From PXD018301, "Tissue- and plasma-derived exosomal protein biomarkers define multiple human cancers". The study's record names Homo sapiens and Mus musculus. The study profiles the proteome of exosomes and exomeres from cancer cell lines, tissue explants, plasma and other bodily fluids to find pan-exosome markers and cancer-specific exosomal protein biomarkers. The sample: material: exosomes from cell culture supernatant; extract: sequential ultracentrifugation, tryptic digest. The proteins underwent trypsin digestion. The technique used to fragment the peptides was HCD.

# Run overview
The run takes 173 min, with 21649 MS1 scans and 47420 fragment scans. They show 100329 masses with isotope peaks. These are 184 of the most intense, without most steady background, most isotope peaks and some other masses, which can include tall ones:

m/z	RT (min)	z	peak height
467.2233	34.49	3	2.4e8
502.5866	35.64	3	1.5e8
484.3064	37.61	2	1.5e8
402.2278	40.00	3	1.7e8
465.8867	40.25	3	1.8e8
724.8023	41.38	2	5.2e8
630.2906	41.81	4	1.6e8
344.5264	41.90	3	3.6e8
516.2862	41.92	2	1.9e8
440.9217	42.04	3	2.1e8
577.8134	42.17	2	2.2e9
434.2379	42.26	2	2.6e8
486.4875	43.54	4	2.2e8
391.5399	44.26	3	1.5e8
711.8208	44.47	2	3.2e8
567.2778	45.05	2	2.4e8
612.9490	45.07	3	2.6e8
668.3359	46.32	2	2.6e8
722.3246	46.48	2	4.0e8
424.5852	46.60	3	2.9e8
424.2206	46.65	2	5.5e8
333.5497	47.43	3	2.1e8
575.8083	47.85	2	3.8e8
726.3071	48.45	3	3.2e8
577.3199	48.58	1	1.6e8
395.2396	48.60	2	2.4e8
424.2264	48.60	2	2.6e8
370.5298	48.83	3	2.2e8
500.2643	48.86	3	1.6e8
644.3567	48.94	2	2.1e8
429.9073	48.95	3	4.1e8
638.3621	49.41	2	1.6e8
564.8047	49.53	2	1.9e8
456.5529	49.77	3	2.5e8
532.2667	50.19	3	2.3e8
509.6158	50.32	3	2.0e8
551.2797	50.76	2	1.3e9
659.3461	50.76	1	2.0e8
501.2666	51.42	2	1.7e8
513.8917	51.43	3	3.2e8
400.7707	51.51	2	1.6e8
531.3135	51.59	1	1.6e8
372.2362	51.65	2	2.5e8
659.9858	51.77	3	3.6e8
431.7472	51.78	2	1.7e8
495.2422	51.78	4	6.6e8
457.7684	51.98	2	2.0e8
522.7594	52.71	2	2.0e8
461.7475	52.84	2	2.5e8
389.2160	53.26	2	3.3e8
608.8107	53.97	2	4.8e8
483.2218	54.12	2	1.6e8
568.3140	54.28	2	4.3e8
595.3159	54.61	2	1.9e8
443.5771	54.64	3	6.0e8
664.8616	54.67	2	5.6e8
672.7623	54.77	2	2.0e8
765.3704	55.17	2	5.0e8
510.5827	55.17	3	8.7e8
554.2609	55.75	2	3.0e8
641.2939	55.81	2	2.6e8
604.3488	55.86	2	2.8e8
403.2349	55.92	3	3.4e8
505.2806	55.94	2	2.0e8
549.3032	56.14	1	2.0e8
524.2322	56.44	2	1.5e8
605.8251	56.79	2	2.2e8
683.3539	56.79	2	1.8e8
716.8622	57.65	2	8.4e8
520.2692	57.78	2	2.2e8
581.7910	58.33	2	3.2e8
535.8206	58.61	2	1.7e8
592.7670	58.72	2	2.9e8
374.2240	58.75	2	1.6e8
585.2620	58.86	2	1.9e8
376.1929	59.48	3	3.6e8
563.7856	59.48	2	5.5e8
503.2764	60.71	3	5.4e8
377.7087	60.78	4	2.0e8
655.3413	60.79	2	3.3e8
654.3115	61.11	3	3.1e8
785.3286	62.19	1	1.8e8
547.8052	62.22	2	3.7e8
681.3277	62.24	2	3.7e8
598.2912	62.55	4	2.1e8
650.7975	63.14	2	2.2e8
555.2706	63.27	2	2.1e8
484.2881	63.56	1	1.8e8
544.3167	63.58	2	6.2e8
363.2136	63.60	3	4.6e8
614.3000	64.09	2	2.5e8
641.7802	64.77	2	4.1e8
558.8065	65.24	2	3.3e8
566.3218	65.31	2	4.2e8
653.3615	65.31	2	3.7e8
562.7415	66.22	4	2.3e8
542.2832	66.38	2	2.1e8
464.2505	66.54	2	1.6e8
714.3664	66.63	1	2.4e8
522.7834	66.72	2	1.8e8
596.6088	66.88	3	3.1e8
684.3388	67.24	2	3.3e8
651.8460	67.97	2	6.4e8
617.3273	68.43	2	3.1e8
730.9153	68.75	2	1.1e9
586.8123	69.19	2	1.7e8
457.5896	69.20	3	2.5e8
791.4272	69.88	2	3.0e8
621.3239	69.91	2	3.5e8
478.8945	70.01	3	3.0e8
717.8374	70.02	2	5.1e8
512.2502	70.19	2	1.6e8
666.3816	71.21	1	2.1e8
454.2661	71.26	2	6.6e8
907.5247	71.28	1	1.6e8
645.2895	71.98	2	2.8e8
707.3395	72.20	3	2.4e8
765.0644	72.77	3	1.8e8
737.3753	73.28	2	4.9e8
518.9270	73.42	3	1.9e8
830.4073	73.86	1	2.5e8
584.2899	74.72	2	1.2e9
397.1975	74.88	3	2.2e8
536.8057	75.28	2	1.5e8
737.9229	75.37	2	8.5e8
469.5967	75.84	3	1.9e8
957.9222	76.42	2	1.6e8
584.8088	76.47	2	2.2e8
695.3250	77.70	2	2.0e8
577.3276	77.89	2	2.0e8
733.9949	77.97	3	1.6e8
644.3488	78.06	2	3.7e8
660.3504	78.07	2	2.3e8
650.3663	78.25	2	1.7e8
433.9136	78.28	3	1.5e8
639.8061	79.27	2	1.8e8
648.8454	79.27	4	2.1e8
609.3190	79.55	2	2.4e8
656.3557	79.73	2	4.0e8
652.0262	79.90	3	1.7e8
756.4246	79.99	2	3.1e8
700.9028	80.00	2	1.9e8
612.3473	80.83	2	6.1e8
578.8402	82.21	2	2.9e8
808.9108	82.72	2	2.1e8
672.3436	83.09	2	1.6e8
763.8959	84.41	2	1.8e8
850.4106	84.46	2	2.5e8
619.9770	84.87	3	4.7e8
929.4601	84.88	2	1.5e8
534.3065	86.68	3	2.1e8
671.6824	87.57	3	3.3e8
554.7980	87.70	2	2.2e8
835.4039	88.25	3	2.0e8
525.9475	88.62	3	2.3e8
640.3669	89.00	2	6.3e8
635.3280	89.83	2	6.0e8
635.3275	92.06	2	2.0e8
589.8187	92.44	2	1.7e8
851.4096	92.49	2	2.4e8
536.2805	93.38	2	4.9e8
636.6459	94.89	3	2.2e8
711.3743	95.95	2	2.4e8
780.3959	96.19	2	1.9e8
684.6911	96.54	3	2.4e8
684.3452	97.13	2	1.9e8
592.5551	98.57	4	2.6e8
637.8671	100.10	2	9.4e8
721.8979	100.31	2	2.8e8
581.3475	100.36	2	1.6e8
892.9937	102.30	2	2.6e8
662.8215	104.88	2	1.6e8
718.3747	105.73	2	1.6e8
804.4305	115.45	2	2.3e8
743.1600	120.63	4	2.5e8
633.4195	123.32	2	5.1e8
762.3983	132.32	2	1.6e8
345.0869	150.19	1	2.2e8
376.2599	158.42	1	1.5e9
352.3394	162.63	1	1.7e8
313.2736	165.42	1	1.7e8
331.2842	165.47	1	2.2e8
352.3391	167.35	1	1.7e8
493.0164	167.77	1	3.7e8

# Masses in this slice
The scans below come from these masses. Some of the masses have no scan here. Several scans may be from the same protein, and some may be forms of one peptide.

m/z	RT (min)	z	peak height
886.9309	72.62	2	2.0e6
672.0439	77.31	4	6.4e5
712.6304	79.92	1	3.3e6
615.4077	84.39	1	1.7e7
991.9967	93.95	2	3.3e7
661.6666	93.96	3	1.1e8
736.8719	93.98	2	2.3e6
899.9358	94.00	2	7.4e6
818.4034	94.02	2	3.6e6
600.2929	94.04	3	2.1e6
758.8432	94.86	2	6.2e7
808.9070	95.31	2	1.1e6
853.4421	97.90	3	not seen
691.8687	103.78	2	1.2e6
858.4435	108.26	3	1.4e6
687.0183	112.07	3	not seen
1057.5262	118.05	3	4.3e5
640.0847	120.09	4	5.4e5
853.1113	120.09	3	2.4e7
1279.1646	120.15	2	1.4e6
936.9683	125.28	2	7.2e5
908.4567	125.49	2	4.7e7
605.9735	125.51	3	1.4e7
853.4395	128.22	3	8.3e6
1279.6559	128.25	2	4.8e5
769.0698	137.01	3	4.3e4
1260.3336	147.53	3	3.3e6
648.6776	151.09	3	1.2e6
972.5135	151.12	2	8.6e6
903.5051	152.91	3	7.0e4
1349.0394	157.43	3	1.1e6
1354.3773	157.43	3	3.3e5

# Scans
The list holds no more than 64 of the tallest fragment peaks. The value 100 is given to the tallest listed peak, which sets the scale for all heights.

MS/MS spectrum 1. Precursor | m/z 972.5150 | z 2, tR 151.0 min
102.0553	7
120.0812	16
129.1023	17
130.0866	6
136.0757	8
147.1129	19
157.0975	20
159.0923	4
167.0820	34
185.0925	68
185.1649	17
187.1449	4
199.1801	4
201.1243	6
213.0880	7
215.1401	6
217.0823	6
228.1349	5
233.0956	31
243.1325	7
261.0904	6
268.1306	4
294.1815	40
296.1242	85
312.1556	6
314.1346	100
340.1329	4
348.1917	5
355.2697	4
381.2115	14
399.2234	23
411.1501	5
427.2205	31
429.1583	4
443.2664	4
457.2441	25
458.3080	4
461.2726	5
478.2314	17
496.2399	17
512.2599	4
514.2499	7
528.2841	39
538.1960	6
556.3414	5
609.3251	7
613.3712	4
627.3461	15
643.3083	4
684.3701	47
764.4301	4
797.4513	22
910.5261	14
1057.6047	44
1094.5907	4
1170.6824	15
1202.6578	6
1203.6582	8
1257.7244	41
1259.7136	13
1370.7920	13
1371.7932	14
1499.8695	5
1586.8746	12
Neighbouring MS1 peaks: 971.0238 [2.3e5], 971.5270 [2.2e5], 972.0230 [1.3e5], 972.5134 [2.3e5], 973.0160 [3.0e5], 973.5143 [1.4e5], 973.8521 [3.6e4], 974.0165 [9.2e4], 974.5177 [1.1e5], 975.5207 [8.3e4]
Rank 1: EMPSEISIFLLGVAYFK 0.99
Source protein: Pigment epithelium-derived factor (SERPINF1, Q95121, Bos taurus), a common contaminant
Peak annotations: 102.06 [a1], 120.08 [imm F], 129.10 [y1-H2O], 130.09 [y1-NH3], 136.08 [imm Y], 147.11 [y1], 157.10 [GV internal], 167.08 [PS-H2O internal], 185.09 [PS internal], 201.12 [IS internal], 215.14 [EI-CO internal], 217.08 [SE internal], 228.13 [GVA internal], 233.10 [a2], 243.13 [EI internal], 261.09 [b2], 294.18 [y2], 296.12 [PSE-H2O internal], 314.13 [PSE internal], 340.13 [b3-H2O], 348.19 [SIF internal], 427.22 [PSEI internal], 457.24 [y3], 461.27 [ISIF internal], 514.25 [PSEIS internal], 528.28 [y4], 627.35 [y5], 684.37 [y6], 797.45 [y7], 910.53 [y8], 1057.60 [y9], 1170.68 [y10], 1257.72 [y11], 1370.79 [y12], 1371.79 [y12 13C], 1499.87 [y13], 1586.87 [y14]

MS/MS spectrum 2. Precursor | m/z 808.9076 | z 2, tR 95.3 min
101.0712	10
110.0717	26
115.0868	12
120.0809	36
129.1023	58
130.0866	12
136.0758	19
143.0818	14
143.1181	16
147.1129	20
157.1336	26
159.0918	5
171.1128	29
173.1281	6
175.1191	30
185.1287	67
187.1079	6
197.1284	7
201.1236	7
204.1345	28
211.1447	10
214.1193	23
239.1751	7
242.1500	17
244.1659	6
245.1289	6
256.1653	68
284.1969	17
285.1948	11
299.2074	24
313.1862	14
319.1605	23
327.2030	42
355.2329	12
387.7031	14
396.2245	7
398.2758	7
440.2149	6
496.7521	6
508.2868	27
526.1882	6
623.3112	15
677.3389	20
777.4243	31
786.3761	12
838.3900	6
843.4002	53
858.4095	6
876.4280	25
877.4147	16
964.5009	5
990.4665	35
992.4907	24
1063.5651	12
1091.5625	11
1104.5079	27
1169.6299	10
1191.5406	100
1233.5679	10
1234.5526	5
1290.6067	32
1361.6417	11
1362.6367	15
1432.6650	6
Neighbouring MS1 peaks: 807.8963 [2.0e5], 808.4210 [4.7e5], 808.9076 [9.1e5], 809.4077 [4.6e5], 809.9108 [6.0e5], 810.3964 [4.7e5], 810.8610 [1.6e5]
Rank 1: unassigned

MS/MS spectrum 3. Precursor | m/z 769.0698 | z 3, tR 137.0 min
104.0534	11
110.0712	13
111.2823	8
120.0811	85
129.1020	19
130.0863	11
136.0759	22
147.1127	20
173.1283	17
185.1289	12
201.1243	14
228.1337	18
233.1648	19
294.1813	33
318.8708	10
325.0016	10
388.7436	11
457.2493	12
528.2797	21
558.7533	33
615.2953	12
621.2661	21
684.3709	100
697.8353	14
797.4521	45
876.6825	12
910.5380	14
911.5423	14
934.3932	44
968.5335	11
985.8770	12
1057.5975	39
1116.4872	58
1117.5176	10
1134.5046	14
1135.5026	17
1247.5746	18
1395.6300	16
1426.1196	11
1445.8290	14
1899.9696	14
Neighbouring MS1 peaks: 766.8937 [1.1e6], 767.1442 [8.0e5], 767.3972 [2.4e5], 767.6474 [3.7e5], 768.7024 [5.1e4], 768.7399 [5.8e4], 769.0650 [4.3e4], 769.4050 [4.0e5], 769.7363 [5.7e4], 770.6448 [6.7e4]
Rank 1: STREM(ox)PSEISIFLLGVAYFK as its M+1 isotope 0.99
Source protein: Pigment epithelium-derived factor (SERPINF1, Q95121, Bos taurus), a common contaminant
Peak annotations: 104.05 [imm M], 120.08 [imm F], 129.10 [y1-H2O], 130.09 [y1-NH3], 136.08 [imm Y], 147.11 [y1], 173.13 [IS-CO internal], 201.12 [IS internal], 228.13 [GVA internal], 294.18 [y2], 457.25 [y3], 528.28 [y4], 558.75 [b10-H2O++], 615.30 [b11-H2O++], 621.27 [b5], 684.37 [y6], 697.84 [b12++], 797.45 [y7], 910.54 [y8], 911.54 [y8 13C], 934.39 [b8], 1057.60 [y9], 1116.49 [b10-H2O], 1134.50 [b10], 1135.50 [b10 13C]

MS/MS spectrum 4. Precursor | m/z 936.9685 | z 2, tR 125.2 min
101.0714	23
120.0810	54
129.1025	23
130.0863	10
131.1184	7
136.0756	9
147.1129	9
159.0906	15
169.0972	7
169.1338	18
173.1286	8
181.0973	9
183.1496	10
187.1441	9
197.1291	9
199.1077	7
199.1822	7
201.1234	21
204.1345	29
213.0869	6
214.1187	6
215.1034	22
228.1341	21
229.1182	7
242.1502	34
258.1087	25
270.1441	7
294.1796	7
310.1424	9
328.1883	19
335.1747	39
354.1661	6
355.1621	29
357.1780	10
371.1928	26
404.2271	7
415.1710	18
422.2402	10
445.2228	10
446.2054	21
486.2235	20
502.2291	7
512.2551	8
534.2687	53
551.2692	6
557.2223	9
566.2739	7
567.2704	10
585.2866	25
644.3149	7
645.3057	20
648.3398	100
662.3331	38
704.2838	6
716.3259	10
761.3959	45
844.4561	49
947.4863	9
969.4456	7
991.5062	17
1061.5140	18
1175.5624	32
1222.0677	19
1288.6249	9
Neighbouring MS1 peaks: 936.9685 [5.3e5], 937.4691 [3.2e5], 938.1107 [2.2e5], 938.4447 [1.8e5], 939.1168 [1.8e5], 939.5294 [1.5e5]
Rank 1: VDLQEINNWVQAQM(cam)K 0.70
Source protein: Pigment epithelium-derived factor (SERPINF1, Q95121, Bos taurus), a common contaminant, if the peptide is right
Peak annotations: 101.07 [imm Q], 129.10 [y1-H2O], 130.09 [y1-NH3], 147.11 [y1], 159.09 [imm W], 215.10 [b2], 328.19 [b3], 335.17 [y2], 357.18 [DLQ internal], 371.19 [LQE internal], 415.17 [NNW internal], 445.22 [y3-H2O], 446.21 [y3-NH3], 534.27 [y4], 567.27 [b5-H2O], 585.29 [b5], 645.31 [y5-NH3], 662.33 [y5], 761.40 [y6], 947.49 [y7], 1061.51 [y8], 1175.56 [y9], 1288.62 [y10]

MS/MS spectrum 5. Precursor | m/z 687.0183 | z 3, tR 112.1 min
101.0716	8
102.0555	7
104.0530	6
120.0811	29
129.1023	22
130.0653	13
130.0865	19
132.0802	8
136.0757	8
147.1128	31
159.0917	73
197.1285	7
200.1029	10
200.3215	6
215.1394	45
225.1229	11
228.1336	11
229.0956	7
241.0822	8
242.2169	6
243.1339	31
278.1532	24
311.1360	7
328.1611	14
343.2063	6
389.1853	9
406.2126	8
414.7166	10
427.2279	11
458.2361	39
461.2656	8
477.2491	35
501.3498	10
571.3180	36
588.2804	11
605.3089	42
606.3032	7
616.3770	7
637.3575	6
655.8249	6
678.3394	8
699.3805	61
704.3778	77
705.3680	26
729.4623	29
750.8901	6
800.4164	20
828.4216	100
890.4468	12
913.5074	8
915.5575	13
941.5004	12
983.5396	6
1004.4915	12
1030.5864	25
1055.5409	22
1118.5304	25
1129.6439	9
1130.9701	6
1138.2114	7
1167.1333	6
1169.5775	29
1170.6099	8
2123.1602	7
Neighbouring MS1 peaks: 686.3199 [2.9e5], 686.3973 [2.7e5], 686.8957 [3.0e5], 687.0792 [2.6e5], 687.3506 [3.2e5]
Rank 1: SRVDLQEINNWVQAQMK 0.99
Source protein: Pigment epithelium-derived factor (SERPINF1, Q95121, Bos taurus), a common contaminant
Peak annotations: 101.07 [imm Q], 102.06 [imm E], 104.05 [imm M], 129.10 [y1-H2O], 130.09 [y1-NH3], 147.11 [y1], 159.09 [imm W], 200.10 [QA internal], 215.14 [EI-CO internal], 225.12 [EI-H2O internal], 228.13 [IN internal], 243.13 [EI internal], 278.15 [y2], 328.16 [QAQ internal], 343.21 [b3], 389.19 [y3-NH3], 406.21 [y3], 414.72 [b7++], 427.23 [VQAQ internal], 458.24 [b4], 477.25 [y4], 571.32 [b5], 588.28 [y5-NH3], 605.31 [y5], 678.34 [b11++], 699.38 [b6], 704.38 [y6], 828.42 [b7], 890.45 [y7], 913.51 [a8], 941.50 [b8], 1004.49 [y8], 1055.54 [b9], 1118.53 [y9], 1169.58 [b10]

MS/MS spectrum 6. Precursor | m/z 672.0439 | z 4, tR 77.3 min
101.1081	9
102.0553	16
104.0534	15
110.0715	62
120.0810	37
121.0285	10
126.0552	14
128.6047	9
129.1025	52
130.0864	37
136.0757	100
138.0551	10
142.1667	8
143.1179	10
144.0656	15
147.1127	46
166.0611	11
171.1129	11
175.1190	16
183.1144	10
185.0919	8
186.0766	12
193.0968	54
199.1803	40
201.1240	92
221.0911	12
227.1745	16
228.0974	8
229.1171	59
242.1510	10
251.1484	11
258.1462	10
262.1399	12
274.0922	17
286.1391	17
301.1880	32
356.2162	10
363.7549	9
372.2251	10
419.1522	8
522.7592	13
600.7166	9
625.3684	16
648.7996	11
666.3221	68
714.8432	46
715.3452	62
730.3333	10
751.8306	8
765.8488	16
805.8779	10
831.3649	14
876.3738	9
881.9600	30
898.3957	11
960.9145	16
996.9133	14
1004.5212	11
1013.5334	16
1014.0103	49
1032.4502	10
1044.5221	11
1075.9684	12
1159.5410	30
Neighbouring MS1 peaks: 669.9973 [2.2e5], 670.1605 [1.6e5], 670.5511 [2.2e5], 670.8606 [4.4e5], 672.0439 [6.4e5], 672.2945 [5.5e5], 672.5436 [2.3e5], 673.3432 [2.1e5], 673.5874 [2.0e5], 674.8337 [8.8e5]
Rank 1: VEGYSGTAGDSMAYHN(deam)GRSFSTFDK 0.90
Source protein: Tenascin (TNC, P24821)
Peak annotations: 101.11 [imm K], 102.06 [imm E], 104.05 [imm M], 110.07 [imm H], 120.08 [imm F], 129.10 [y1-H2O], 130.09 [y1-NH3], 136.08 [imm Y], 147.11 [y1], 193.10 [GY-CO internal], 201.12 [a2], 221.09 [GY internal], 229.12 [b2], 258.15 [a3], 262.14 [y2], 286.14 [b3], 522.76 [y9++], 648.80 [y11++], 730.33 [y12++], 765.85 [y13++], 831.36 [y14++], 960.91 [y17++], 1044.52 [y9], 1159.54 [y10]

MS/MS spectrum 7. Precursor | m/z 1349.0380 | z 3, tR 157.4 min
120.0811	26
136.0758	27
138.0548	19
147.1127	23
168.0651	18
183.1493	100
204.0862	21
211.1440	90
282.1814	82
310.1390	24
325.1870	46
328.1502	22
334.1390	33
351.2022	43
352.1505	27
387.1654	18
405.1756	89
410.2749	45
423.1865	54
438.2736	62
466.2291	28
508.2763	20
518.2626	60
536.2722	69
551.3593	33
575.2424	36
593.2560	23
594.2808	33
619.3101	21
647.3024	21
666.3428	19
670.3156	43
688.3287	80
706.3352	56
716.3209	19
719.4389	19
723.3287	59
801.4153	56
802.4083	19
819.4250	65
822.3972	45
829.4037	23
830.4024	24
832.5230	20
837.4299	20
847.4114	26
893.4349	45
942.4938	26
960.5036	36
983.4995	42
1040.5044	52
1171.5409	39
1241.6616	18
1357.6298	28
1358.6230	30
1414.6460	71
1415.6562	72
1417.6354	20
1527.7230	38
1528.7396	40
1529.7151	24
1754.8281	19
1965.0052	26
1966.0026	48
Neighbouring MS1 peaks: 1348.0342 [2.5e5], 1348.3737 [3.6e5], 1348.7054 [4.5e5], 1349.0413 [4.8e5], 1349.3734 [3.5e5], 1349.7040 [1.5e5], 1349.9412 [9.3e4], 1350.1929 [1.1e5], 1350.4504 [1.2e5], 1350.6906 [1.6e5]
Rank 1: SYTAISTIPETVGYSLLPLAPIGGIIGWMFAVEQDGFK as its M+3 isotope 0.90
Source protein: Nidogen-1 (Nid1, P10493, Mus musculus)
Peak annotations: 120.08 [imm F], 136.08 [imm Y], 147.11 [y1], 183.15 [IP-CO internal], 211.14 [IP internal], 282.18 [PLA internal], 310.14 [PET-H2O internal], 325.19 [PIGG internal], 328.15 [PET internal], 334.14 [b3-H2O], 351.20 [y3], 352.15 [b3], 405.18 [b4-H2O], 423.19 [b4], 438.27 [PIGGI internal], 466.23 [y4], 508.28 [a5], 518.26 [b5-H2O], 536.27 [b5], 594.28 [y5], 647.30 [PETVGY internal], 670.32 [y11-H2O++], 706.34 [b7-H2O], 723.33 [y6], 819.43 [b8-H2O], 822.40 [y7], 837.43 [b8], 893.43 [y8], 1040.50 [y9], 1171.54 [y10], 1357.63 [y11], 1358.62 [y11 13C], 1414.65 [y12], 1415.66 [y12 13C], 1527.72 [y13], 1965.01 [y18], 1966.00 [y18 13C]

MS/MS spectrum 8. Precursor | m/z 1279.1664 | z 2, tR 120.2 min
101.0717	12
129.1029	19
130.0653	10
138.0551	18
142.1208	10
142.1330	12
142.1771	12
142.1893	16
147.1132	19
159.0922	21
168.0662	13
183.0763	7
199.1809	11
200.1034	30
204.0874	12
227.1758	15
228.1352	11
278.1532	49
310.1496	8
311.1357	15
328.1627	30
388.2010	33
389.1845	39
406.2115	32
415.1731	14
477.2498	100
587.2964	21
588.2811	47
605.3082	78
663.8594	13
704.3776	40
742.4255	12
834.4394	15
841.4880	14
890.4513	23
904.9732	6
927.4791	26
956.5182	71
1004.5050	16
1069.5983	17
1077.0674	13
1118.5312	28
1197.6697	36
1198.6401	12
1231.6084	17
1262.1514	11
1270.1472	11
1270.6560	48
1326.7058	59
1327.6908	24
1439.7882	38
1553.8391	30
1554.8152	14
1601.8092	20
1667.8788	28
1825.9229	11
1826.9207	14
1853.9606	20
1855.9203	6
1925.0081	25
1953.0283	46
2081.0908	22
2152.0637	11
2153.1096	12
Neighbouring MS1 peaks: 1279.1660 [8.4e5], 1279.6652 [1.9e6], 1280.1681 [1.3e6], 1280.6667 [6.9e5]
Compared with scan 5, the neutral mass is about 498.29 Da heavier. Shared peaks include scan 5's y2, y3, y4, y5, y6, y7, y8 and y9. Moved by the same mass: scan 5's b3 to 841.49 (b8 here), b4 to 956.52 (b9 here), b5 to 1069.60 (b10 here), b6 to 1197.67 (b11 here), b7 to 1326.71 (b12 here).
Rank 1: ILTGNSRVDLQEINNWVQAQMK 0.99
Source protein: Pigment epithelium-derived factor (SERPINF1, Q95121, Bos taurus), a common contaminant
Peak annotations: 101.07 [imm Q], 129.10 [y1-H2O], 147.11 [y1], 159.09 [imm W], 199.18 [a2], 200.10 [QA internal], 227.18 [b2], 228.14 [IN internal], 278.15 [y2], 328.16 [QAQ internal], 388.20 [y3-H2O], 389.18 [y3-NH3], 406.21 [y3], 415.17 [NNW internal], 477.25 [y4], 588.28 [y5-NH3], 605.31 [y5], 663.86 [b12++], 704.38 [y6], 742.43 [b7], 834.44 [b15++], 841.49 [b8], 890.45 [y7], 927.48 [b16++], 956.52 [b9], 1004.51 [y8], 1069.60 [b10], 1118.53 [y9], 1197.67 [b11], 1231.61 [y10], 1270.15 [p-H2O++], 1270.66 [p-NH3++], 1326.71 [b12], 1439.79 [b13], 1553.84 [b14], 1601.81 [y13], 1667.88 [b15], 1853.96 [b16], 1953.03 [b17], 2081.09 [b18]

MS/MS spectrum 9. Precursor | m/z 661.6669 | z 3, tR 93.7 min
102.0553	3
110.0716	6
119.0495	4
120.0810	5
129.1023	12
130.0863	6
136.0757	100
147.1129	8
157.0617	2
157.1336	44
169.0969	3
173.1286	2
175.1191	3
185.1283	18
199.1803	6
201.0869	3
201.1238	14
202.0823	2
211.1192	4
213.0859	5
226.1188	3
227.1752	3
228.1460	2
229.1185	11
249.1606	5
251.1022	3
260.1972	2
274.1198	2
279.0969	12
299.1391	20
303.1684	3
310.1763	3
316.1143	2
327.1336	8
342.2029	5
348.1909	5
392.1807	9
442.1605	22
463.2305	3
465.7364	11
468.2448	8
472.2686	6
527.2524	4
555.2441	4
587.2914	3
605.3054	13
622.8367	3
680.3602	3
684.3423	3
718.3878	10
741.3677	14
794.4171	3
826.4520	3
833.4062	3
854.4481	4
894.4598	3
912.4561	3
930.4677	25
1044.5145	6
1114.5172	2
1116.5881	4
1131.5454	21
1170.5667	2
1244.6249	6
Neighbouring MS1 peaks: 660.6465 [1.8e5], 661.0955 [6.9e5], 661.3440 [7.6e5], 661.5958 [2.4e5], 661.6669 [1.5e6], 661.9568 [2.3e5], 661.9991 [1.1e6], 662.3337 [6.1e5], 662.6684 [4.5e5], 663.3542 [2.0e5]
Rank 1: ALYYDLISNPDIHGTYK 0.99
Source protein: Pigment epithelium-derived factor (SERPINF1, Q95121, Bos taurus), a common contaminant
Peak annotations: 110.07 [imm H], 129.10 [y1-H2O], 130.09 [y1-NH3], 136.08 [imm Y], 147.11 [y1], 157.13 [a2], 173.13 [IS-CO internal], 185.13 [b2], 199.18 [LI-CO internal], 201.12 [IS internal], 202.08 [SN internal], 213.09 [PD internal], 227.18 [LI internal], 229.12 [DL internal], 251.10 [YD-CO internal], 279.10 [YD internal], 299.14 [YY-CO internal], 310.18 [y2], 327.13 [YY internal], 342.20 [DLI internal], 348.19 [b3], 392.18 [YDL internal], 442.16 [YYD internal], 463.23 [PDIH internal], 465.74 [y8++], 468.24 [y4], 555.24 [LYYD internal], 587.29 [y5-H2O], 605.31 [y5], 718.39 [y6], 912.46 [y8-H2O], 930.47 [y8], 1044.51 [y9], 1114.52 [y10-NH3], 1131.55 [y10], 1244.62 [y11]

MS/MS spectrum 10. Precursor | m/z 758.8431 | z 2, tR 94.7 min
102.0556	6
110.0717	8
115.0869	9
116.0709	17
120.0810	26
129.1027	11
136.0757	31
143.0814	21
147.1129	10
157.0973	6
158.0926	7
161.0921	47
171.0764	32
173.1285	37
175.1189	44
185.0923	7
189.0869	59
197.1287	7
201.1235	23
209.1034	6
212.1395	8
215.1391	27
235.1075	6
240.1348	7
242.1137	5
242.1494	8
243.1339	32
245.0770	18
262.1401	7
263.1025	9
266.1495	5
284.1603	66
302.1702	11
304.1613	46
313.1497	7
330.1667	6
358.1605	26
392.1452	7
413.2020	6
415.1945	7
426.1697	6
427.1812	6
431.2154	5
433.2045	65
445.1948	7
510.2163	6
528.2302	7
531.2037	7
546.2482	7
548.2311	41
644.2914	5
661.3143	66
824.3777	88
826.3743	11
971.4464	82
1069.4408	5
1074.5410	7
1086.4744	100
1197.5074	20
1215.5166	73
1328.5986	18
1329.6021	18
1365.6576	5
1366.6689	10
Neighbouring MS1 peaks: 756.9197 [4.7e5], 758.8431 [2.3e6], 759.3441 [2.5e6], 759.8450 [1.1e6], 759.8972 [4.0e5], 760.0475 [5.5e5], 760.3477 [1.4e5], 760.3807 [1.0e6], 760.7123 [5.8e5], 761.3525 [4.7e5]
Rank 1: TSLEDFYLDEER 0.99
Source protein: Pigment epithelium-derived factor (SERPINF1, Q95121, Bos taurus), a common contaminant
Peak annotations: 102.06 [imm E], 120.08 [imm F], 136.08 [imm Y], 158.09 [y1-NH3], 161.09 [a2], 171.08 [b2-H2O], 173.13 [SL-CO internal], 175.12 [y1], 189.09 [b2], 201.12 [SL internal], 215.14 [LE-CO internal], 235.11 [DF-CO internal], 243.13 [LE internal], 245.08 [ED internal], 263.10 [DF internal], 284.16 [b3-H2O], 302.17 [b3], 304.16 [y2], 330.17 [SLE internal], 358.16 [LED internal], 392.15 [EDF internal], 413.20 [b4-H2O], 415.19 [y3-H2O], 431.22 [b4], 433.20 [y3], 445.19 [SLED internal], 528.23 [b5-H2O], 531.20 [y4-NH3], 548.23 [y4], 644.29 [y5-NH3], 661.31 [y5], 824.38 [y6], 971.45 [y7], 1069.44 [y8-NH3], 1086.47 [y8], 1197.51 [y9-H2O], 1215.52 [y9], 1328.60 [y10], 1329.60 [y10 13C]

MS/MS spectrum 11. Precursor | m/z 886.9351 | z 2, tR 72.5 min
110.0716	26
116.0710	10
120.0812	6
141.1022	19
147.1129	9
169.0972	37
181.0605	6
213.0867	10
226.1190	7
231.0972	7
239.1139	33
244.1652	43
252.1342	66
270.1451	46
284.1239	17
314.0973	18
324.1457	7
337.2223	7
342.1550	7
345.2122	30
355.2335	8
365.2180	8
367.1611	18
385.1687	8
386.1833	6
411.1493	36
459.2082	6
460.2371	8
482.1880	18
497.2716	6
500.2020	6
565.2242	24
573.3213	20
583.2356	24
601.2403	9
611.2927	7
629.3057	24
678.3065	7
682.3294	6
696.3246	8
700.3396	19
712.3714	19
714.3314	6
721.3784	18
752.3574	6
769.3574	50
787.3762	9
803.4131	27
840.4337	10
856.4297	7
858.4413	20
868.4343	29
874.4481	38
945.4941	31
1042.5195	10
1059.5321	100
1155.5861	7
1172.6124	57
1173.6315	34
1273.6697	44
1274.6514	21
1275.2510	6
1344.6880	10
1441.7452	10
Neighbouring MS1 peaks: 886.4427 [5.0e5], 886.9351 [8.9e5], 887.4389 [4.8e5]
Rank 1: ESN(deam)PATINAATELDTPK 0.95
Source protein: Tenascin (TNC, P24821)
Peak annotations: 141.10 [PA-CO internal], 147.11 [y1], 169.10 [PA internal], 213.09 [N(deam)P internal], 231.10 [TE internal], 244.17 [y2], 252.13 [PAT-H2O internal], 270.15 [PAT internal], 284.12 [N(deam)PA internal], 314.10 [b3-H2O], 345.21 [y3], 385.17 [N(deam)PAT internal], 411.15 [b4-H2O], 459.21 [TELD internal], 460.24 [y4], 482.19 [b5-H2O], 497.27 [PATIN internal], 500.20 [b5], 573.32 [y5], 583.24 [b6-H2O], 601.24 [b6], 696.32 [b7-H2O], 712.37 [y14-H2O++], 714.33 [b7], 721.38 [y14++], 803.41 [y7], 856.43 [y8-H2O], 874.45 [y8], 945.49 [y9], 1042.52 [y10-NH3], 1059.53 [y10], 1155.59 [y11-NH3], 1172.61 [y11], 1273.67 [y12], 1344.69 [y13], 1441.75 [y14]

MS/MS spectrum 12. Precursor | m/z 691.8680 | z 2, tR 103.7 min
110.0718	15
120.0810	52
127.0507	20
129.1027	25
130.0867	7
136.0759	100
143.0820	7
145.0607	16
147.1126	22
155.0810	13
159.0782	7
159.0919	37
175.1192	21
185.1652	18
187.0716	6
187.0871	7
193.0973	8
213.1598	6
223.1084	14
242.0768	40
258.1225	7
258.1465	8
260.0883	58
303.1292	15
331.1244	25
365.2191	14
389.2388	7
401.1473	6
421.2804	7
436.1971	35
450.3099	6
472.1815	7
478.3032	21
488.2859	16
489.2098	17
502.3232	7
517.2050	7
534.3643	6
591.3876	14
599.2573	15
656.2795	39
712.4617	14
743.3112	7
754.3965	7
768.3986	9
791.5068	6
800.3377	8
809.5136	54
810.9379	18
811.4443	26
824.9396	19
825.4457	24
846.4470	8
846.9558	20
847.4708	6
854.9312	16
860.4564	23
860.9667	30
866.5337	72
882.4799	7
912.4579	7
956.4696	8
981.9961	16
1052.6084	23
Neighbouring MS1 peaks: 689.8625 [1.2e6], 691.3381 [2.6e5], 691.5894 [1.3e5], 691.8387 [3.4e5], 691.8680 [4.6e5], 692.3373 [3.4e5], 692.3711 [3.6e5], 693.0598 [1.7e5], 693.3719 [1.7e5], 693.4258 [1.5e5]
Rank 1: GSDAWGPPLLLEK 0.99
Source protein: Tyrosine-protein kinase receptor Tie-1 (TIE1, P35590)
Peak annotations: 127.05 [b2-H2O], 129.10 [y1-H2O], 130.09 [y1-NH3], 145.06 [b2], 147.11 [y1], 159.09 [imm W], 242.08 [b3-H2O], 258.15 [y2-H2O], 260.09 [b3], 303.13 [a4], 331.12 [b4], 365.22 [GPPL internal], 389.24 [y3], 421.28 [PPLL internal], 489.21 [a5], 502.32 [y4], 517.21 [b5], 534.36 [PPLLL internal], 712.46 [y6], 791.51 [y7-H2O], 809.51 [y7], 866.53 [y8], 1052.61 [y9]

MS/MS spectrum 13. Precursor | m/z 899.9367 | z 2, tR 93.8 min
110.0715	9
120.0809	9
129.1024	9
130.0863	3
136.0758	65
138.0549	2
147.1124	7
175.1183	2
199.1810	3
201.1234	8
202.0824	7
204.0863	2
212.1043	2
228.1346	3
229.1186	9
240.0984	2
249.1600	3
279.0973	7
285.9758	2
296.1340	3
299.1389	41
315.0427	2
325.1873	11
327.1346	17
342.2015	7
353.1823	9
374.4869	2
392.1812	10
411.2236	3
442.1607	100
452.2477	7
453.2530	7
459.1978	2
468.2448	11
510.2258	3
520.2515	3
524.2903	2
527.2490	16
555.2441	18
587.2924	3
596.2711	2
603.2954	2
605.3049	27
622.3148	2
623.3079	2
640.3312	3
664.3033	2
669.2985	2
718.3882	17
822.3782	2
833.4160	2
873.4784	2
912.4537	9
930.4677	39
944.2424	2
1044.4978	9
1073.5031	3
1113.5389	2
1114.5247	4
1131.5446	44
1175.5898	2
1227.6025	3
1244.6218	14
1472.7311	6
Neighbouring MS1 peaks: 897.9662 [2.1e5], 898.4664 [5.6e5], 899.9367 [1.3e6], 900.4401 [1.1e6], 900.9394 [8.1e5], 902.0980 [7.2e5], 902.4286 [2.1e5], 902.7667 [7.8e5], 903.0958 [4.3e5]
Relative to scan 9, this peptide measures about 184.12 Da lighter. The peaks in common include that scan's y1, y4, y5, y6, y8, y10 and y11.
Rank 1: YYDLISNPDIHGTYK 0.99
Source protein: Pigment epithelium-derived factor (SERPINF1, Q95121, Bos taurus), a common contaminant
Peak annotations: 110.07 [imm H], 129.10 [y1-H2O], 130.09 [y1-NH3], 136.08 [imm Y], 147.11 [y1], 201.12 [IS internal], 202.08 [SN internal], 212.10 [NP internal], 229.12 [DL internal], 279.10 [YD internal], 296.13 [HGT internal], 299.14 [a2], 327.13 [b2], 342.20 [DLI internal], 392.18 [YDL internal], 411.22 [y3], 442.16 [b3], 459.20 [HGTY internal], 468.24 [y4], 520.25 [PDIHG internal], 527.25 [a4], 555.24 [b4], 587.29 [y5-H2O], 605.30 [y5], 718.39 [y6], 833.42 [y7], 912.45 [y8-H2O], 930.47 [y8], 1113.54 [y10-H2O], 1114.52 [y10-NH3], 1131.54 [y10], 1227.60 [y11-NH3], 1244.62 [y11], 1472.73 [y13]

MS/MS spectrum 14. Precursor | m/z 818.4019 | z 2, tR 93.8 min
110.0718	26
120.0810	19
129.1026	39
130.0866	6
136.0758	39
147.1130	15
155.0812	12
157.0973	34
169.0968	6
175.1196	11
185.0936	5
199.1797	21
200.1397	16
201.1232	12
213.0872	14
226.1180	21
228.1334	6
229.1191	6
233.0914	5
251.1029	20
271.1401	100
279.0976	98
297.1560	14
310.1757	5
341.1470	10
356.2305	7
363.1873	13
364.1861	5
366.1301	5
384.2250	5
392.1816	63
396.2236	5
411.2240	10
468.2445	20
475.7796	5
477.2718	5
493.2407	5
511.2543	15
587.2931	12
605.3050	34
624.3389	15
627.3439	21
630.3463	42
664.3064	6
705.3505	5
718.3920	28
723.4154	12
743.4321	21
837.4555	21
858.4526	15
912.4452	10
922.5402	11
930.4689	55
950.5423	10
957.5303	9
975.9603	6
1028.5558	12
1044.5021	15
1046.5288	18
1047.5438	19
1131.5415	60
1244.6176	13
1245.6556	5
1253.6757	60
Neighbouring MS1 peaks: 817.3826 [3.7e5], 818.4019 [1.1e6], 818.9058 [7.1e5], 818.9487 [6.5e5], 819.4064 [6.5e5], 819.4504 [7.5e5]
Relative to scan 13, this peptide measures about 163.07 Da lighter. The two peak together, so the shorter may have broken off the longer in the ion source. The peaks in common include scan 13's y1, y3, y4, y5, y6, y8, y10 and y11. Shifted by that mass: scan 13's b3 to 279.10 (b2 here), b4 to 392.18 (b3 here).
Rank 1: YDLISNPDIHGTYK 0.99
Source protein: Pigment epithelium-derived factor (SERPINF1, Q95121, Bos taurus), a common contaminant
Peak annotations: 110.07 [imm H], 129.10 [y1-H2O], 130.09 [y1-NH3], 136.08 [imm Y], 147.11 [y1], 185.09 [PD-CO internal], 201.12 [IS internal], 213.09 [PD internal], 229.12 [DL internal], 251.10 [a2], 279.10 [b2], 310.18 [y2], 364.19 [a3], 392.18 [b3], 411.22 [y3], 468.24 [y4], 587.29 [y5-H2O], 605.31 [y5], 718.39 [y6], 930.47 [y8], 1044.50 [y9], 1131.54 [y10], 1244.62 [y11]

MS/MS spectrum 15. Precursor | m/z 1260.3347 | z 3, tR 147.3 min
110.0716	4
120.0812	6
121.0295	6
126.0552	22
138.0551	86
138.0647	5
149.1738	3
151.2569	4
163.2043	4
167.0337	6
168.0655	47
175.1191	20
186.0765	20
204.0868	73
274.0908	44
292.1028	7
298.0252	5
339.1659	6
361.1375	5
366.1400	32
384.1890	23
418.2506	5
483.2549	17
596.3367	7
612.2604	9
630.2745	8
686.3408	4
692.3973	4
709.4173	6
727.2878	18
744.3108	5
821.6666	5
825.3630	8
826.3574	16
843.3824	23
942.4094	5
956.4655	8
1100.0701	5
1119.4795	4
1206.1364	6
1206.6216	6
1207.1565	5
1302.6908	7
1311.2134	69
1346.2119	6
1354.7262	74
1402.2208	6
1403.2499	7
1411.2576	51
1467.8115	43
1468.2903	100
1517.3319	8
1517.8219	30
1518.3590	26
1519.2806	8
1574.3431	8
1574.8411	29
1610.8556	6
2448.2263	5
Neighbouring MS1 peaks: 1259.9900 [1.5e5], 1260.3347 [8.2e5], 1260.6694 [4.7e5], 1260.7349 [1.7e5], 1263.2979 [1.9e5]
Rank 1: SGESPTANVLLSPLSVATALSALSLGAEQRTESNIHR as its M+2 isotope 0.90
Source protein: Pigment epithelium-derived factor (SERPINF1, Q95121, Bos taurus), a common contaminant
Peak annotations: 110.07 [imm H], 175.12 [y1], 361.14 [b4], 384.19 [PTAN internal], 483.25 [PTANV internal], 596.34 [PTANVL internal], 612.26 [b7-H2O], 630.27 [b7], 727.29 [b8-NH3], 744.31 [b8], 825.36 [b9-H2O], 826.36 [b9-NH3], 843.38 [b9], 956.47 [b10], 1206.14 [y23++], 1302.69 [y25-NH3++], 1311.21 [y25++], 1346.21 [y26-NH3++], 1354.73 [y26++], 1411.26 [y27++], 1467.81 [y28++], 1517.33 [y29++], 1517.82 [y29++ 13C], 1574.34 [y30++], 1574.84 [y30++ 13C], 1610.86 [b33-H2O++]

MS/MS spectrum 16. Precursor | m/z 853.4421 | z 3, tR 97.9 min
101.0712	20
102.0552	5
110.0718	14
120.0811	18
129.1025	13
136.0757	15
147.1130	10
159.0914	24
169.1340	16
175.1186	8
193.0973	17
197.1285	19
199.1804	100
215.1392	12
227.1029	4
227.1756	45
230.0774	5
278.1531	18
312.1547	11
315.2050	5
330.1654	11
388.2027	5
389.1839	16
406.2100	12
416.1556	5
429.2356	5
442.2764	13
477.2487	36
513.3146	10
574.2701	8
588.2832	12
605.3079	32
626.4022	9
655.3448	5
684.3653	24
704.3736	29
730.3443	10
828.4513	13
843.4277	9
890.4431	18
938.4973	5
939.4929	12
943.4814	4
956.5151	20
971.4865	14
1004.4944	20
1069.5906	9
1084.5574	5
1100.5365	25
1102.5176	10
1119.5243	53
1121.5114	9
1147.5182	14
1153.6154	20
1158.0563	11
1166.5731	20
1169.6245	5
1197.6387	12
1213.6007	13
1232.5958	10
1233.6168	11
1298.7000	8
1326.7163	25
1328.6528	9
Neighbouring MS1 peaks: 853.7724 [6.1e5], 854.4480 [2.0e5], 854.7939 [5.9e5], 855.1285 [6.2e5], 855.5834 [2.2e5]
Against scan 8, this peptide measures about 0.99 Da heavier. Shared peaks include scan 8's y1, y2, y3, y4, y5, y6, y7 and y8. Shifted by that mass: scan 8's y9 to 1119.52, y10 to 1232.60.
Rank 1: ILTGNSRVDLQEIN(deam)NWVQAQMK 0.95 or ILTGNSRVDLQEINN(deam)WVQAQMK 0.05
Source protein: Pigment epithelium-derived factor (SERPINF1, Q95121, Bos taurus), a common contaminant
Peak annotations (best match): 101.07 [imm Q], 102.06 [imm E], 129.10 [y1-H2O], 147.11 [y1], 159.09 [imm W], 197.13 [LT-H2O internal], 199.18 [a2], 215.14 [LT internal], 227.18 [b2], 230.08 [N(deam)N internal], 278.15 [y2], 388.20 [y3-H2O], 389.18 [y3-NH3], 406.21 [y3], 416.16 [N(deam)NW internal], 477.25 [y4], 588.28 [y5-NH3], 605.31 [y5], 655.34 [b12-NH3++], 704.37 [y6], 890.44 [y7], 938.50 [b9-H2O], 939.49 [b9-NH3], 956.52 [b9], 1004.49 [y8], 1069.59 [b10], 1119.52 [y9], 1158.06 [y20-NH3++], 1166.57 [y20++], 1197.64 [b11], 1232.60 [y10], 1298.70 [a12], 1326.72 [b12]

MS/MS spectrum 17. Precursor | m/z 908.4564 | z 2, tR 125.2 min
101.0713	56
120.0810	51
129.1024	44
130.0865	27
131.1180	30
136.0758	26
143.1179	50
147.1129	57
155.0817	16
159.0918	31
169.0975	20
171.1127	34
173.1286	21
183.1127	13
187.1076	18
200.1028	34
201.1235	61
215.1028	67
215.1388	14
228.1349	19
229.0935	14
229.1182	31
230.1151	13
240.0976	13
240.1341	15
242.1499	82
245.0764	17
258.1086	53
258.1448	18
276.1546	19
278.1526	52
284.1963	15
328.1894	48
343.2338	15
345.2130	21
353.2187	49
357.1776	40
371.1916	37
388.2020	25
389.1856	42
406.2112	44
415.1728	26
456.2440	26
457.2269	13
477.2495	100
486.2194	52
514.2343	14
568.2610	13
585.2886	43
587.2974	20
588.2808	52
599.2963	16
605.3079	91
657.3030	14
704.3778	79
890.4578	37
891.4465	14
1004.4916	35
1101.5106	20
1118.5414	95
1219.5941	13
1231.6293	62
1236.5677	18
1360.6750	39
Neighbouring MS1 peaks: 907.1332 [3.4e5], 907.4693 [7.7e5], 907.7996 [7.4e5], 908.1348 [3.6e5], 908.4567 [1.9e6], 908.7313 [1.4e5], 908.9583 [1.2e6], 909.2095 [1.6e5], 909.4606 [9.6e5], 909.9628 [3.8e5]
Compared with scan 5, the neutral mass is about 243.13 Da lighter. Shared peaks include scan 5's y2, y3, y4, y5, y6, y7, y8 and y9. Shifted by that mass: scan 5's b4 to 215.10 (b2 here), b5 to 328.19 (b3 here), b6 to 456.24 (b4 here), b7 to 585.29 (b5 here).
Rank 1: VDLQEINNWVQAQMK 0.99
Source protein: Pigment epithelium-derived factor (SERPINF1, Q95121, Bos taurus), a common contaminant
Peak annotations: 101.07 [imm Q], 129.10 [y1-H2O], 130.09 [y1-NH3], 147.11 [y1], 159.09 [imm W], 187.11 [a2], 200.10 [QA internal], 201.12 [DL-CO internal], 215.10 [b2], 228.13 [IN internal], 229.09 [NN internal], 229.12 [DL internal], 230.12 [QE-CO internal], 240.10 [QE-H2O internal], 242.15 [LQ internal], 258.11 [QE internal], 278.15 [y2], 328.19 [b3], 357.18 [DLQ internal], 371.19 [LQE internal], 388.20 [y3-H2O], 389.19 [y3-NH3], 406.21 [y3], 415.17 [NNW internal], 456.24 [b4], 477.25 [y4], 486.22 [DLQE internal], 568.26 [b5-NH3], 585.29 [b5], 588.28 [y5-NH3], 605.31 [y5], 704.38 [y6], 890.46 [y7], 1004.49 [y8], 1101.51 [y9-NH3], 1118.54 [y9], 1231.63 [y10], 1360.68 [y11]

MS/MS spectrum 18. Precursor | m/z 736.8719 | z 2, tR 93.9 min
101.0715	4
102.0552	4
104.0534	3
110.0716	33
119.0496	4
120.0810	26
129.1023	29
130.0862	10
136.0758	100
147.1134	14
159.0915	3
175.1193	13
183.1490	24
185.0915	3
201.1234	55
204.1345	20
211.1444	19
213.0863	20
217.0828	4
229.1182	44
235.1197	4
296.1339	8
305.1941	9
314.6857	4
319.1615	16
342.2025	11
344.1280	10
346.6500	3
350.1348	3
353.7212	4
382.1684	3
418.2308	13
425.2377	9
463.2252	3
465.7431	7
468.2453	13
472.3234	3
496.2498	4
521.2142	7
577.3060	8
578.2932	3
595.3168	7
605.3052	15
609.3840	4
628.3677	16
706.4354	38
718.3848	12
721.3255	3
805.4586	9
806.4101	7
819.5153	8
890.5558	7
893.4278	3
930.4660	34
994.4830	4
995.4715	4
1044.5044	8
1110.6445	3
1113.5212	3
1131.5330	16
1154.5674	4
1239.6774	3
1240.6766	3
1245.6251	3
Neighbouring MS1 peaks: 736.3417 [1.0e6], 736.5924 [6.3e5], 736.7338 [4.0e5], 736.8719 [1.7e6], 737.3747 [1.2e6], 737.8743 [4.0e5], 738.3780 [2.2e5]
Relative to scan 14, this peptide measures about 163.06 Da lighter. The peaks in common include that scan's y1, y4, y5, y6, y8, y9 and y10. Moved by the same mass: that scan's b3 to 229.12 (b2 here).
Rank 1: DLISNPDIHGTYK 0.99
Source protein: Pigment epithelium-derived factor (SERPINF1, Q95121, Bos taurus), a common contaminant
Peak annotations: 110.07 [imm H], 129.10 [y1-H2O], 130.09 [y1-NH3], 136.08 [imm Y], 147.11 [y1], 185.09 [PD-CO internal], 201.12 [a2], 213.09 [PD internal], 229.12 [b2], 296.13 [HGT internal], 342.20 [b3], 465.74 [y8++], 468.25 [y4], 605.31 [y5], 718.38 [y6], 930.47 [y8], 1044.50 [y9], 1113.52 [y10-H2O], 1131.53 [y10]

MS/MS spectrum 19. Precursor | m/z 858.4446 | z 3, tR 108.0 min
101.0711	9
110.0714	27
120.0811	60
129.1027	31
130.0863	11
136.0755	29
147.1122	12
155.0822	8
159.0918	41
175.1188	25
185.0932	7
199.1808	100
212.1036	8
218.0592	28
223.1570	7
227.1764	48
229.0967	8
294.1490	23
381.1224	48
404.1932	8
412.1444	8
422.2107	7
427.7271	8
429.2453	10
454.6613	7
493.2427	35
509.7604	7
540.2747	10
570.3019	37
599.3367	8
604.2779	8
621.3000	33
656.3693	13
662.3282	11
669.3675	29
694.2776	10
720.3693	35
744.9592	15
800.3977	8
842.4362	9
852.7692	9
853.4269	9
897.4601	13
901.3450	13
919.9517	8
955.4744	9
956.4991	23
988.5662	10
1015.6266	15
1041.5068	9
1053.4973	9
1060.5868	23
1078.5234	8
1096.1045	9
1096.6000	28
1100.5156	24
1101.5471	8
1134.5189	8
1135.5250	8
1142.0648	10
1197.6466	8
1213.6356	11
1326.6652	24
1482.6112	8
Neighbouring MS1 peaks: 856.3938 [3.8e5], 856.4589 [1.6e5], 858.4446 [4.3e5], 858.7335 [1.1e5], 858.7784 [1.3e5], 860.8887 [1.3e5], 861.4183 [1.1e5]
Compared with scan 8, the neutral mass is about 15.99 Da heavier. The peaks in common include that scan's b2, b9, b11 and y1. Shifted by that mass: scan 8's y2 to 294.15, y3 to 422.21, y4 to 493.24, y5 to 621.30, y6 to 720.37.
Rank 1: ILTGNSRVDLQEINNWVQAQM(ox)K 0.90
Source protein: Pigment epithelium-derived factor (SERPINF1, Q95121, Bos taurus), a common contaminant
Peak annotations: 101.07 [imm Q], 129.10 [y1-H2O], 130.09 [y1-NH3], 147.11 [y1], 159.09 [imm W], 199.18 [a2], 227.18 [b2], 294.15 [y2], 404.19 [y3-H2O], 422.21 [y3], 429.25 [y4-CH4SO], 493.24 [y4], 599.34 [b11++], 604.28 [y5-NH3], 621.30 [y5], 656.37 [y6-CH4SO], 720.37 [y6], 800.40 [y13-H2O++], 852.77 [p-NH3+++], 956.50 [b9], 1134.52 [y9], 1135.53 [y9 13C], 1197.65 [b11]

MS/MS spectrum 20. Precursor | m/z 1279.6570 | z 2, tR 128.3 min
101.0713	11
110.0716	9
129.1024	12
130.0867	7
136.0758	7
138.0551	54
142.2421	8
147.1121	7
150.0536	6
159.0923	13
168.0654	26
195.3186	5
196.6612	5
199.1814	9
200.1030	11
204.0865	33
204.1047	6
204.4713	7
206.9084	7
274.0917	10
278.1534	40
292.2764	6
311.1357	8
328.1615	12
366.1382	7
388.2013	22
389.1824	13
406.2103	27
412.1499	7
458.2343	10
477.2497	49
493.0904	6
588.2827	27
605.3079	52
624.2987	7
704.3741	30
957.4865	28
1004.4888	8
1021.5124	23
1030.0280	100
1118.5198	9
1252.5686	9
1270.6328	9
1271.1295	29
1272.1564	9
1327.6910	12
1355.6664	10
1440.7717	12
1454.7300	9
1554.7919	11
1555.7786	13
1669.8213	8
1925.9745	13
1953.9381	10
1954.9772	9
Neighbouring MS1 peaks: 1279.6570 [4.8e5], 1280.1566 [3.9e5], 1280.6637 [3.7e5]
The same neutral mass as scan 16, at another charge, but 30 min later. A modification may sit on another residue here, which would move the fragments between the two sites. Recurring here: scan 16's y1, y2, y3, y4, y5, y6 and y8.
Rank 1: ILTGN(deam)SRVDLQEINNWVQAQMK 0.95
Source protein: Pigment epithelium-derived factor (SERPINF1, Q95121, Bos taurus), a common contaminant
Peak annotations: 101.07 [imm Q], 129.10 [y1-H2O], 130.09 [y1-NH3], 147.11 [y1], 159.09 [imm W], 199.18 [a2], 200.10 [QA internal], 278.15 [y2], 328.16 [QAQ internal], 388.20 [y3-H2O], 389.18 [y3-NH3], 406.21 [y3], 458.23 [N(deam)SRV internal], 477.25 [y4], 588.28 [y5-NH3], 605.31 [y5], 704.37 [y6], 957.49 [b9], 1004.49 [y8], 1021.51 [y17-NH3++], 1030.03 [y17++], 1118.52 [y9], 1270.63 [p-H2O++], 1271.13 [p-NH3++], 1327.69 [b12], 1440.77 [b13], 1554.79 [b14], 1954.98 [y16-NH3]

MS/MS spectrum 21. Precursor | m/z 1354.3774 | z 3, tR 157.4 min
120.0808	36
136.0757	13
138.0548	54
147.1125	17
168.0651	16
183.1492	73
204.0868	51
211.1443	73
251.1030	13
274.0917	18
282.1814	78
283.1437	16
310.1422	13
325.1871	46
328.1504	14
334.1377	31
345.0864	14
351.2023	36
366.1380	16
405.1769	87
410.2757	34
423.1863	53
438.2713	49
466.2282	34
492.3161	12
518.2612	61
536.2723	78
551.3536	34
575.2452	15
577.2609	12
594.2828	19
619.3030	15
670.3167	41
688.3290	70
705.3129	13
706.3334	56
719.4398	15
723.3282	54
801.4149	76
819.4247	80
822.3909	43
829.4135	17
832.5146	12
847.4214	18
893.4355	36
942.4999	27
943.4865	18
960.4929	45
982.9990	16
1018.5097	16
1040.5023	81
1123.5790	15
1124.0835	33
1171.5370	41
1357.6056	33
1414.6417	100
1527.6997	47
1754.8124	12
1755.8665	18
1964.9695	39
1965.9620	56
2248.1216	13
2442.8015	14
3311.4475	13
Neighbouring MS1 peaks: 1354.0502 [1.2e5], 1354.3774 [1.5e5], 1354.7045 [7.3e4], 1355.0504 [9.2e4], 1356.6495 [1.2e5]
Rank 1: SYTAISTIP(ox)ETVGYSLLPLAPIGGIIGWMFAVEQDGFK as its M+3 isotope 0.85 or SYTAISTIPETVGYSLLP(ox)LAPIGGIIGWMFAVEQDGFK as its M+3 isotope 0.05
Source protein: Nidogen-1 (Nid1, P10493, Mus musculus)
Peak annotations (best match): 120.08 [imm F], 136.08 [imm Y], 147.11 [y1], 183.15 [LP-CO internal], 211.14 [LP internal], 251.10 [b2], 282.18 [PLA internal], 325.19 [PIGG internal], 334.14 [b3-H2O], 351.20 [y3], 405.18 [b4-H2O], 423.19 [b4], 438.27 [PIGGI internal], 466.23 [y4], 492.32 [PLAPI internal], 518.26 [b5-H2O], 536.27 [b5], 551.35 [PIGGII internal], 577.26 [y5-NH3], 594.28 [y5], 670.32 [y11-H2O++], 705.31 [y6-H2O], 706.33 [b7-H2O], 723.33 [y6], 819.42 [b8-H2O], 822.39 [y7], 893.44 [y8], 983.00 [y18++], 1018.51 [y19++], 1040.50 [y9], 1123.58 [y21++], 1124.08 [y21++ 13C], 1171.54 [y10], 1357.61 [y11], 1414.64 [y12], 1527.70 [y13], 1964.97 [y18], 1965.96 [y18 13C]

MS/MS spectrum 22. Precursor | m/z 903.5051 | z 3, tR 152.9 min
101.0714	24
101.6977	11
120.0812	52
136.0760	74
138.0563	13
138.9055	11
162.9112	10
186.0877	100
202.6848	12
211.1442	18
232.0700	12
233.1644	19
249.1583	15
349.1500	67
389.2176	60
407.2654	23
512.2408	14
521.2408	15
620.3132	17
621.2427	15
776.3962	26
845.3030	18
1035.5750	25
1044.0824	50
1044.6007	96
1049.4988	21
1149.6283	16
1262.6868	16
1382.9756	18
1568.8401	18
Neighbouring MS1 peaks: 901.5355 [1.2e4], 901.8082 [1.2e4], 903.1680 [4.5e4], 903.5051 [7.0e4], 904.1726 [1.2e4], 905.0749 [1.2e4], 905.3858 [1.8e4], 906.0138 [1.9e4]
Rank 1: ANYLASPPLVIAYAIAGTIRIDFEK as its M+2 isotope 0.60
Source protein: Cytoplasmic aconitate hydratase (ACO1, P21399), if the peptide is right
Peak annotations: 120.08 [imm F], 136.08 [imm Y], 186.09 [b2], 211.14 [PL internal], 349.15 [b3], 407.27 [PPLV internal], 620.31 [b6], 1035.58 [y19-NH3++], 1044.08 [y19++], 1149.63 [y10], 1262.69 [y11]

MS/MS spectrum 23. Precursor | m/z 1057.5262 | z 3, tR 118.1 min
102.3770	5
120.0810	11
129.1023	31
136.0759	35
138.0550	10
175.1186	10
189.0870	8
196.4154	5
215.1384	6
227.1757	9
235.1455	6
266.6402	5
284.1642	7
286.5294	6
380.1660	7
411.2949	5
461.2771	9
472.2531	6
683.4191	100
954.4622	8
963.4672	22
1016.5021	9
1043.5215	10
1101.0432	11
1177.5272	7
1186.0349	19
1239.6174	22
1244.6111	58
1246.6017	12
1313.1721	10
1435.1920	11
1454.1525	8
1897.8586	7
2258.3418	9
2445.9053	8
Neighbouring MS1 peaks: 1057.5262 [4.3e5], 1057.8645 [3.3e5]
Rank 1: TSLEDFYLDEERTVKVPMMSDPQAVLR as its M+1 isotope 0.60
Source protein: Pigment epithelium-derived factor (SERPINF1, Q95121, Bos taurus), a common contaminant, if the peptide is right
Peak annotations: 120.08 [imm F], 136.08 [imm Y], 175.12 [y1], 189.09 [b2], 284.16 [b3-H2O], 683.42 [y6], 954.46 [b16-H2O++], 963.47 [b16++], 1016.50 [y9], 1101.04 [y19++], 1244.61 [y11]

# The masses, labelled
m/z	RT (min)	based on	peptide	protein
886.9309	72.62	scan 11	ESN(deam)PATINAATELDTPK	TNC
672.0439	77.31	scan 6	VEGYSGTAGDSMAYHN(deam)GRSFSTFDK	TNC
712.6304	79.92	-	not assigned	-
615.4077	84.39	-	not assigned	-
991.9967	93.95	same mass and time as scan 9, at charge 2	ALYYDLISNPDIHGTYK	SERPINF1 of Bos taurus, a contaminant
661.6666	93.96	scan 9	ALYYDLISNPDIHGTYK	SERPINF1 of Bos taurus, a contaminant
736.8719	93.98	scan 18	DLISNPDIHGTYK	SERPINF1 of Bos taurus, a contaminant
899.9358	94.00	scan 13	YYDLISNPDIHGTYK	SERPINF1 of Bos taurus, a contaminant
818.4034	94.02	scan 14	YDLISNPDIHGTYK	SERPINF1 of Bos taurus, a contaminant
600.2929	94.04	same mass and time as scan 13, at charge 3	YYDLISNPDIHGTYK	SERPINF1 of Bos taurus, a contaminant
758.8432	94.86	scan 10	TSLEDFYLDEER	SERPINF1 of Bos taurus, a contaminant
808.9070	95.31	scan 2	not assigned	-
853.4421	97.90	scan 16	ILTGNSRVDLQEIN(deam)NWVQAQMK (site uncertain)	SERPINF1 of Bos taurus, a contaminant
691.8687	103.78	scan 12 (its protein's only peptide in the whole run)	GSDAWGPPLLLEK	TIE1 (rests on one peptide)
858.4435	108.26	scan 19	ILTGNSRVDLQEINNWVQAQM(ox)K	SERPINF1 of Bos taurus, a contaminant
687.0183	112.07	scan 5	SRVDLQEINNWVQAQMK	SERPINF1 of Bos taurus, a contaminant
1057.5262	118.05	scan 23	TSLEDFYLDEERTVKVPMMSDPQAVLR as its M+1 isotope (uncertain)	SERPINF1 of Bos taurus, a contaminant, if the peptide is right
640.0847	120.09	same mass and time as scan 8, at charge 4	ILTGNSRVDLQEINNWVQAQMK	SERPINF1 of Bos taurus, a contaminant
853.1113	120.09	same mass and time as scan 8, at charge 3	ILTGNSRVDLQEINNWVQAQMK	SERPINF1 of Bos taurus, a contaminant
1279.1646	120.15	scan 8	ILTGNSRVDLQEINNWVQAQMK	SERPINF1 of Bos taurus, a contaminant
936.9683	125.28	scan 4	VDLQEINNWVQAQM(cam)K (uncertain)	SERPINF1 of Bos taurus, a contaminant, if the peptide is right
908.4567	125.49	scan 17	VDLQEINNWVQAQMK	SERPINF1 of Bos taurus, a contaminant
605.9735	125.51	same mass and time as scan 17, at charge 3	VDLQEINNWVQAQMK	SERPINF1 of Bos taurus, a contaminant
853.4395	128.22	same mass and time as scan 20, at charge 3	ILTGN(deam)SRVDLQEINNWVQAQMK	SERPINF1 of Bos taurus, a contaminant
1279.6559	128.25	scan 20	ILTGN(deam)SRVDLQEINNWVQAQMK	SERPINF1 of Bos taurus, a contaminant
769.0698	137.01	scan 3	STREM(ox)PSEISIFLLGVAYFK as its M+1 isotope	SERPINF1 of Bos taurus, a contaminant
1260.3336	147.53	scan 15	SGESPTANVLLSPLSVATALSALSLGAEQRTESNIHR as its M+2 isotope	SERPINF1 of Bos taurus, a contaminant
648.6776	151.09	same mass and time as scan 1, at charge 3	EMPSEISIFLLGVAYFK	SERPINF1 of Bos taurus, a contaminant
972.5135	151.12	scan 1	EMPSEISIFLLGVAYFK	SERPINF1 of Bos taurus, a contaminant
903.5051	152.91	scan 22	ANYLASPPLVIAYAIAGTIRIDFEK as its M+2 isotope (uncertain)	ACO1, if the peptide is right
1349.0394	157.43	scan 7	SYTAISTIPETVGYSLLPLAPIGGIIGWMFAVEQDGFK as its M+3 isotope	Nid1
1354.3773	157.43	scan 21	SYTAISTIP(ox)ETVGYSLLPLAPIGGIIGWMFAVEQDGFK as its M+3 isotope (site uncertain)	Nid1

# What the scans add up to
- Scans 1, 3, 5, 8, 9, 10, 13, 14, 15, 16, 17, 18, 19 and 20: 11 peptides of Pigment epithelium-derived factor (SERPINF1, Q95121, Bos taurus), a common contaminant. These scans cover residues 68-121, 166-187, 193-212 and 224-235 of its 416 residues. Scans 4 and 23 may belong here too.
- Scans 6 and 11: 2 peptides of Tenascin (TNC, P24821). These scans cover residues 973-989 and 2103-2127 of its 2201 residues.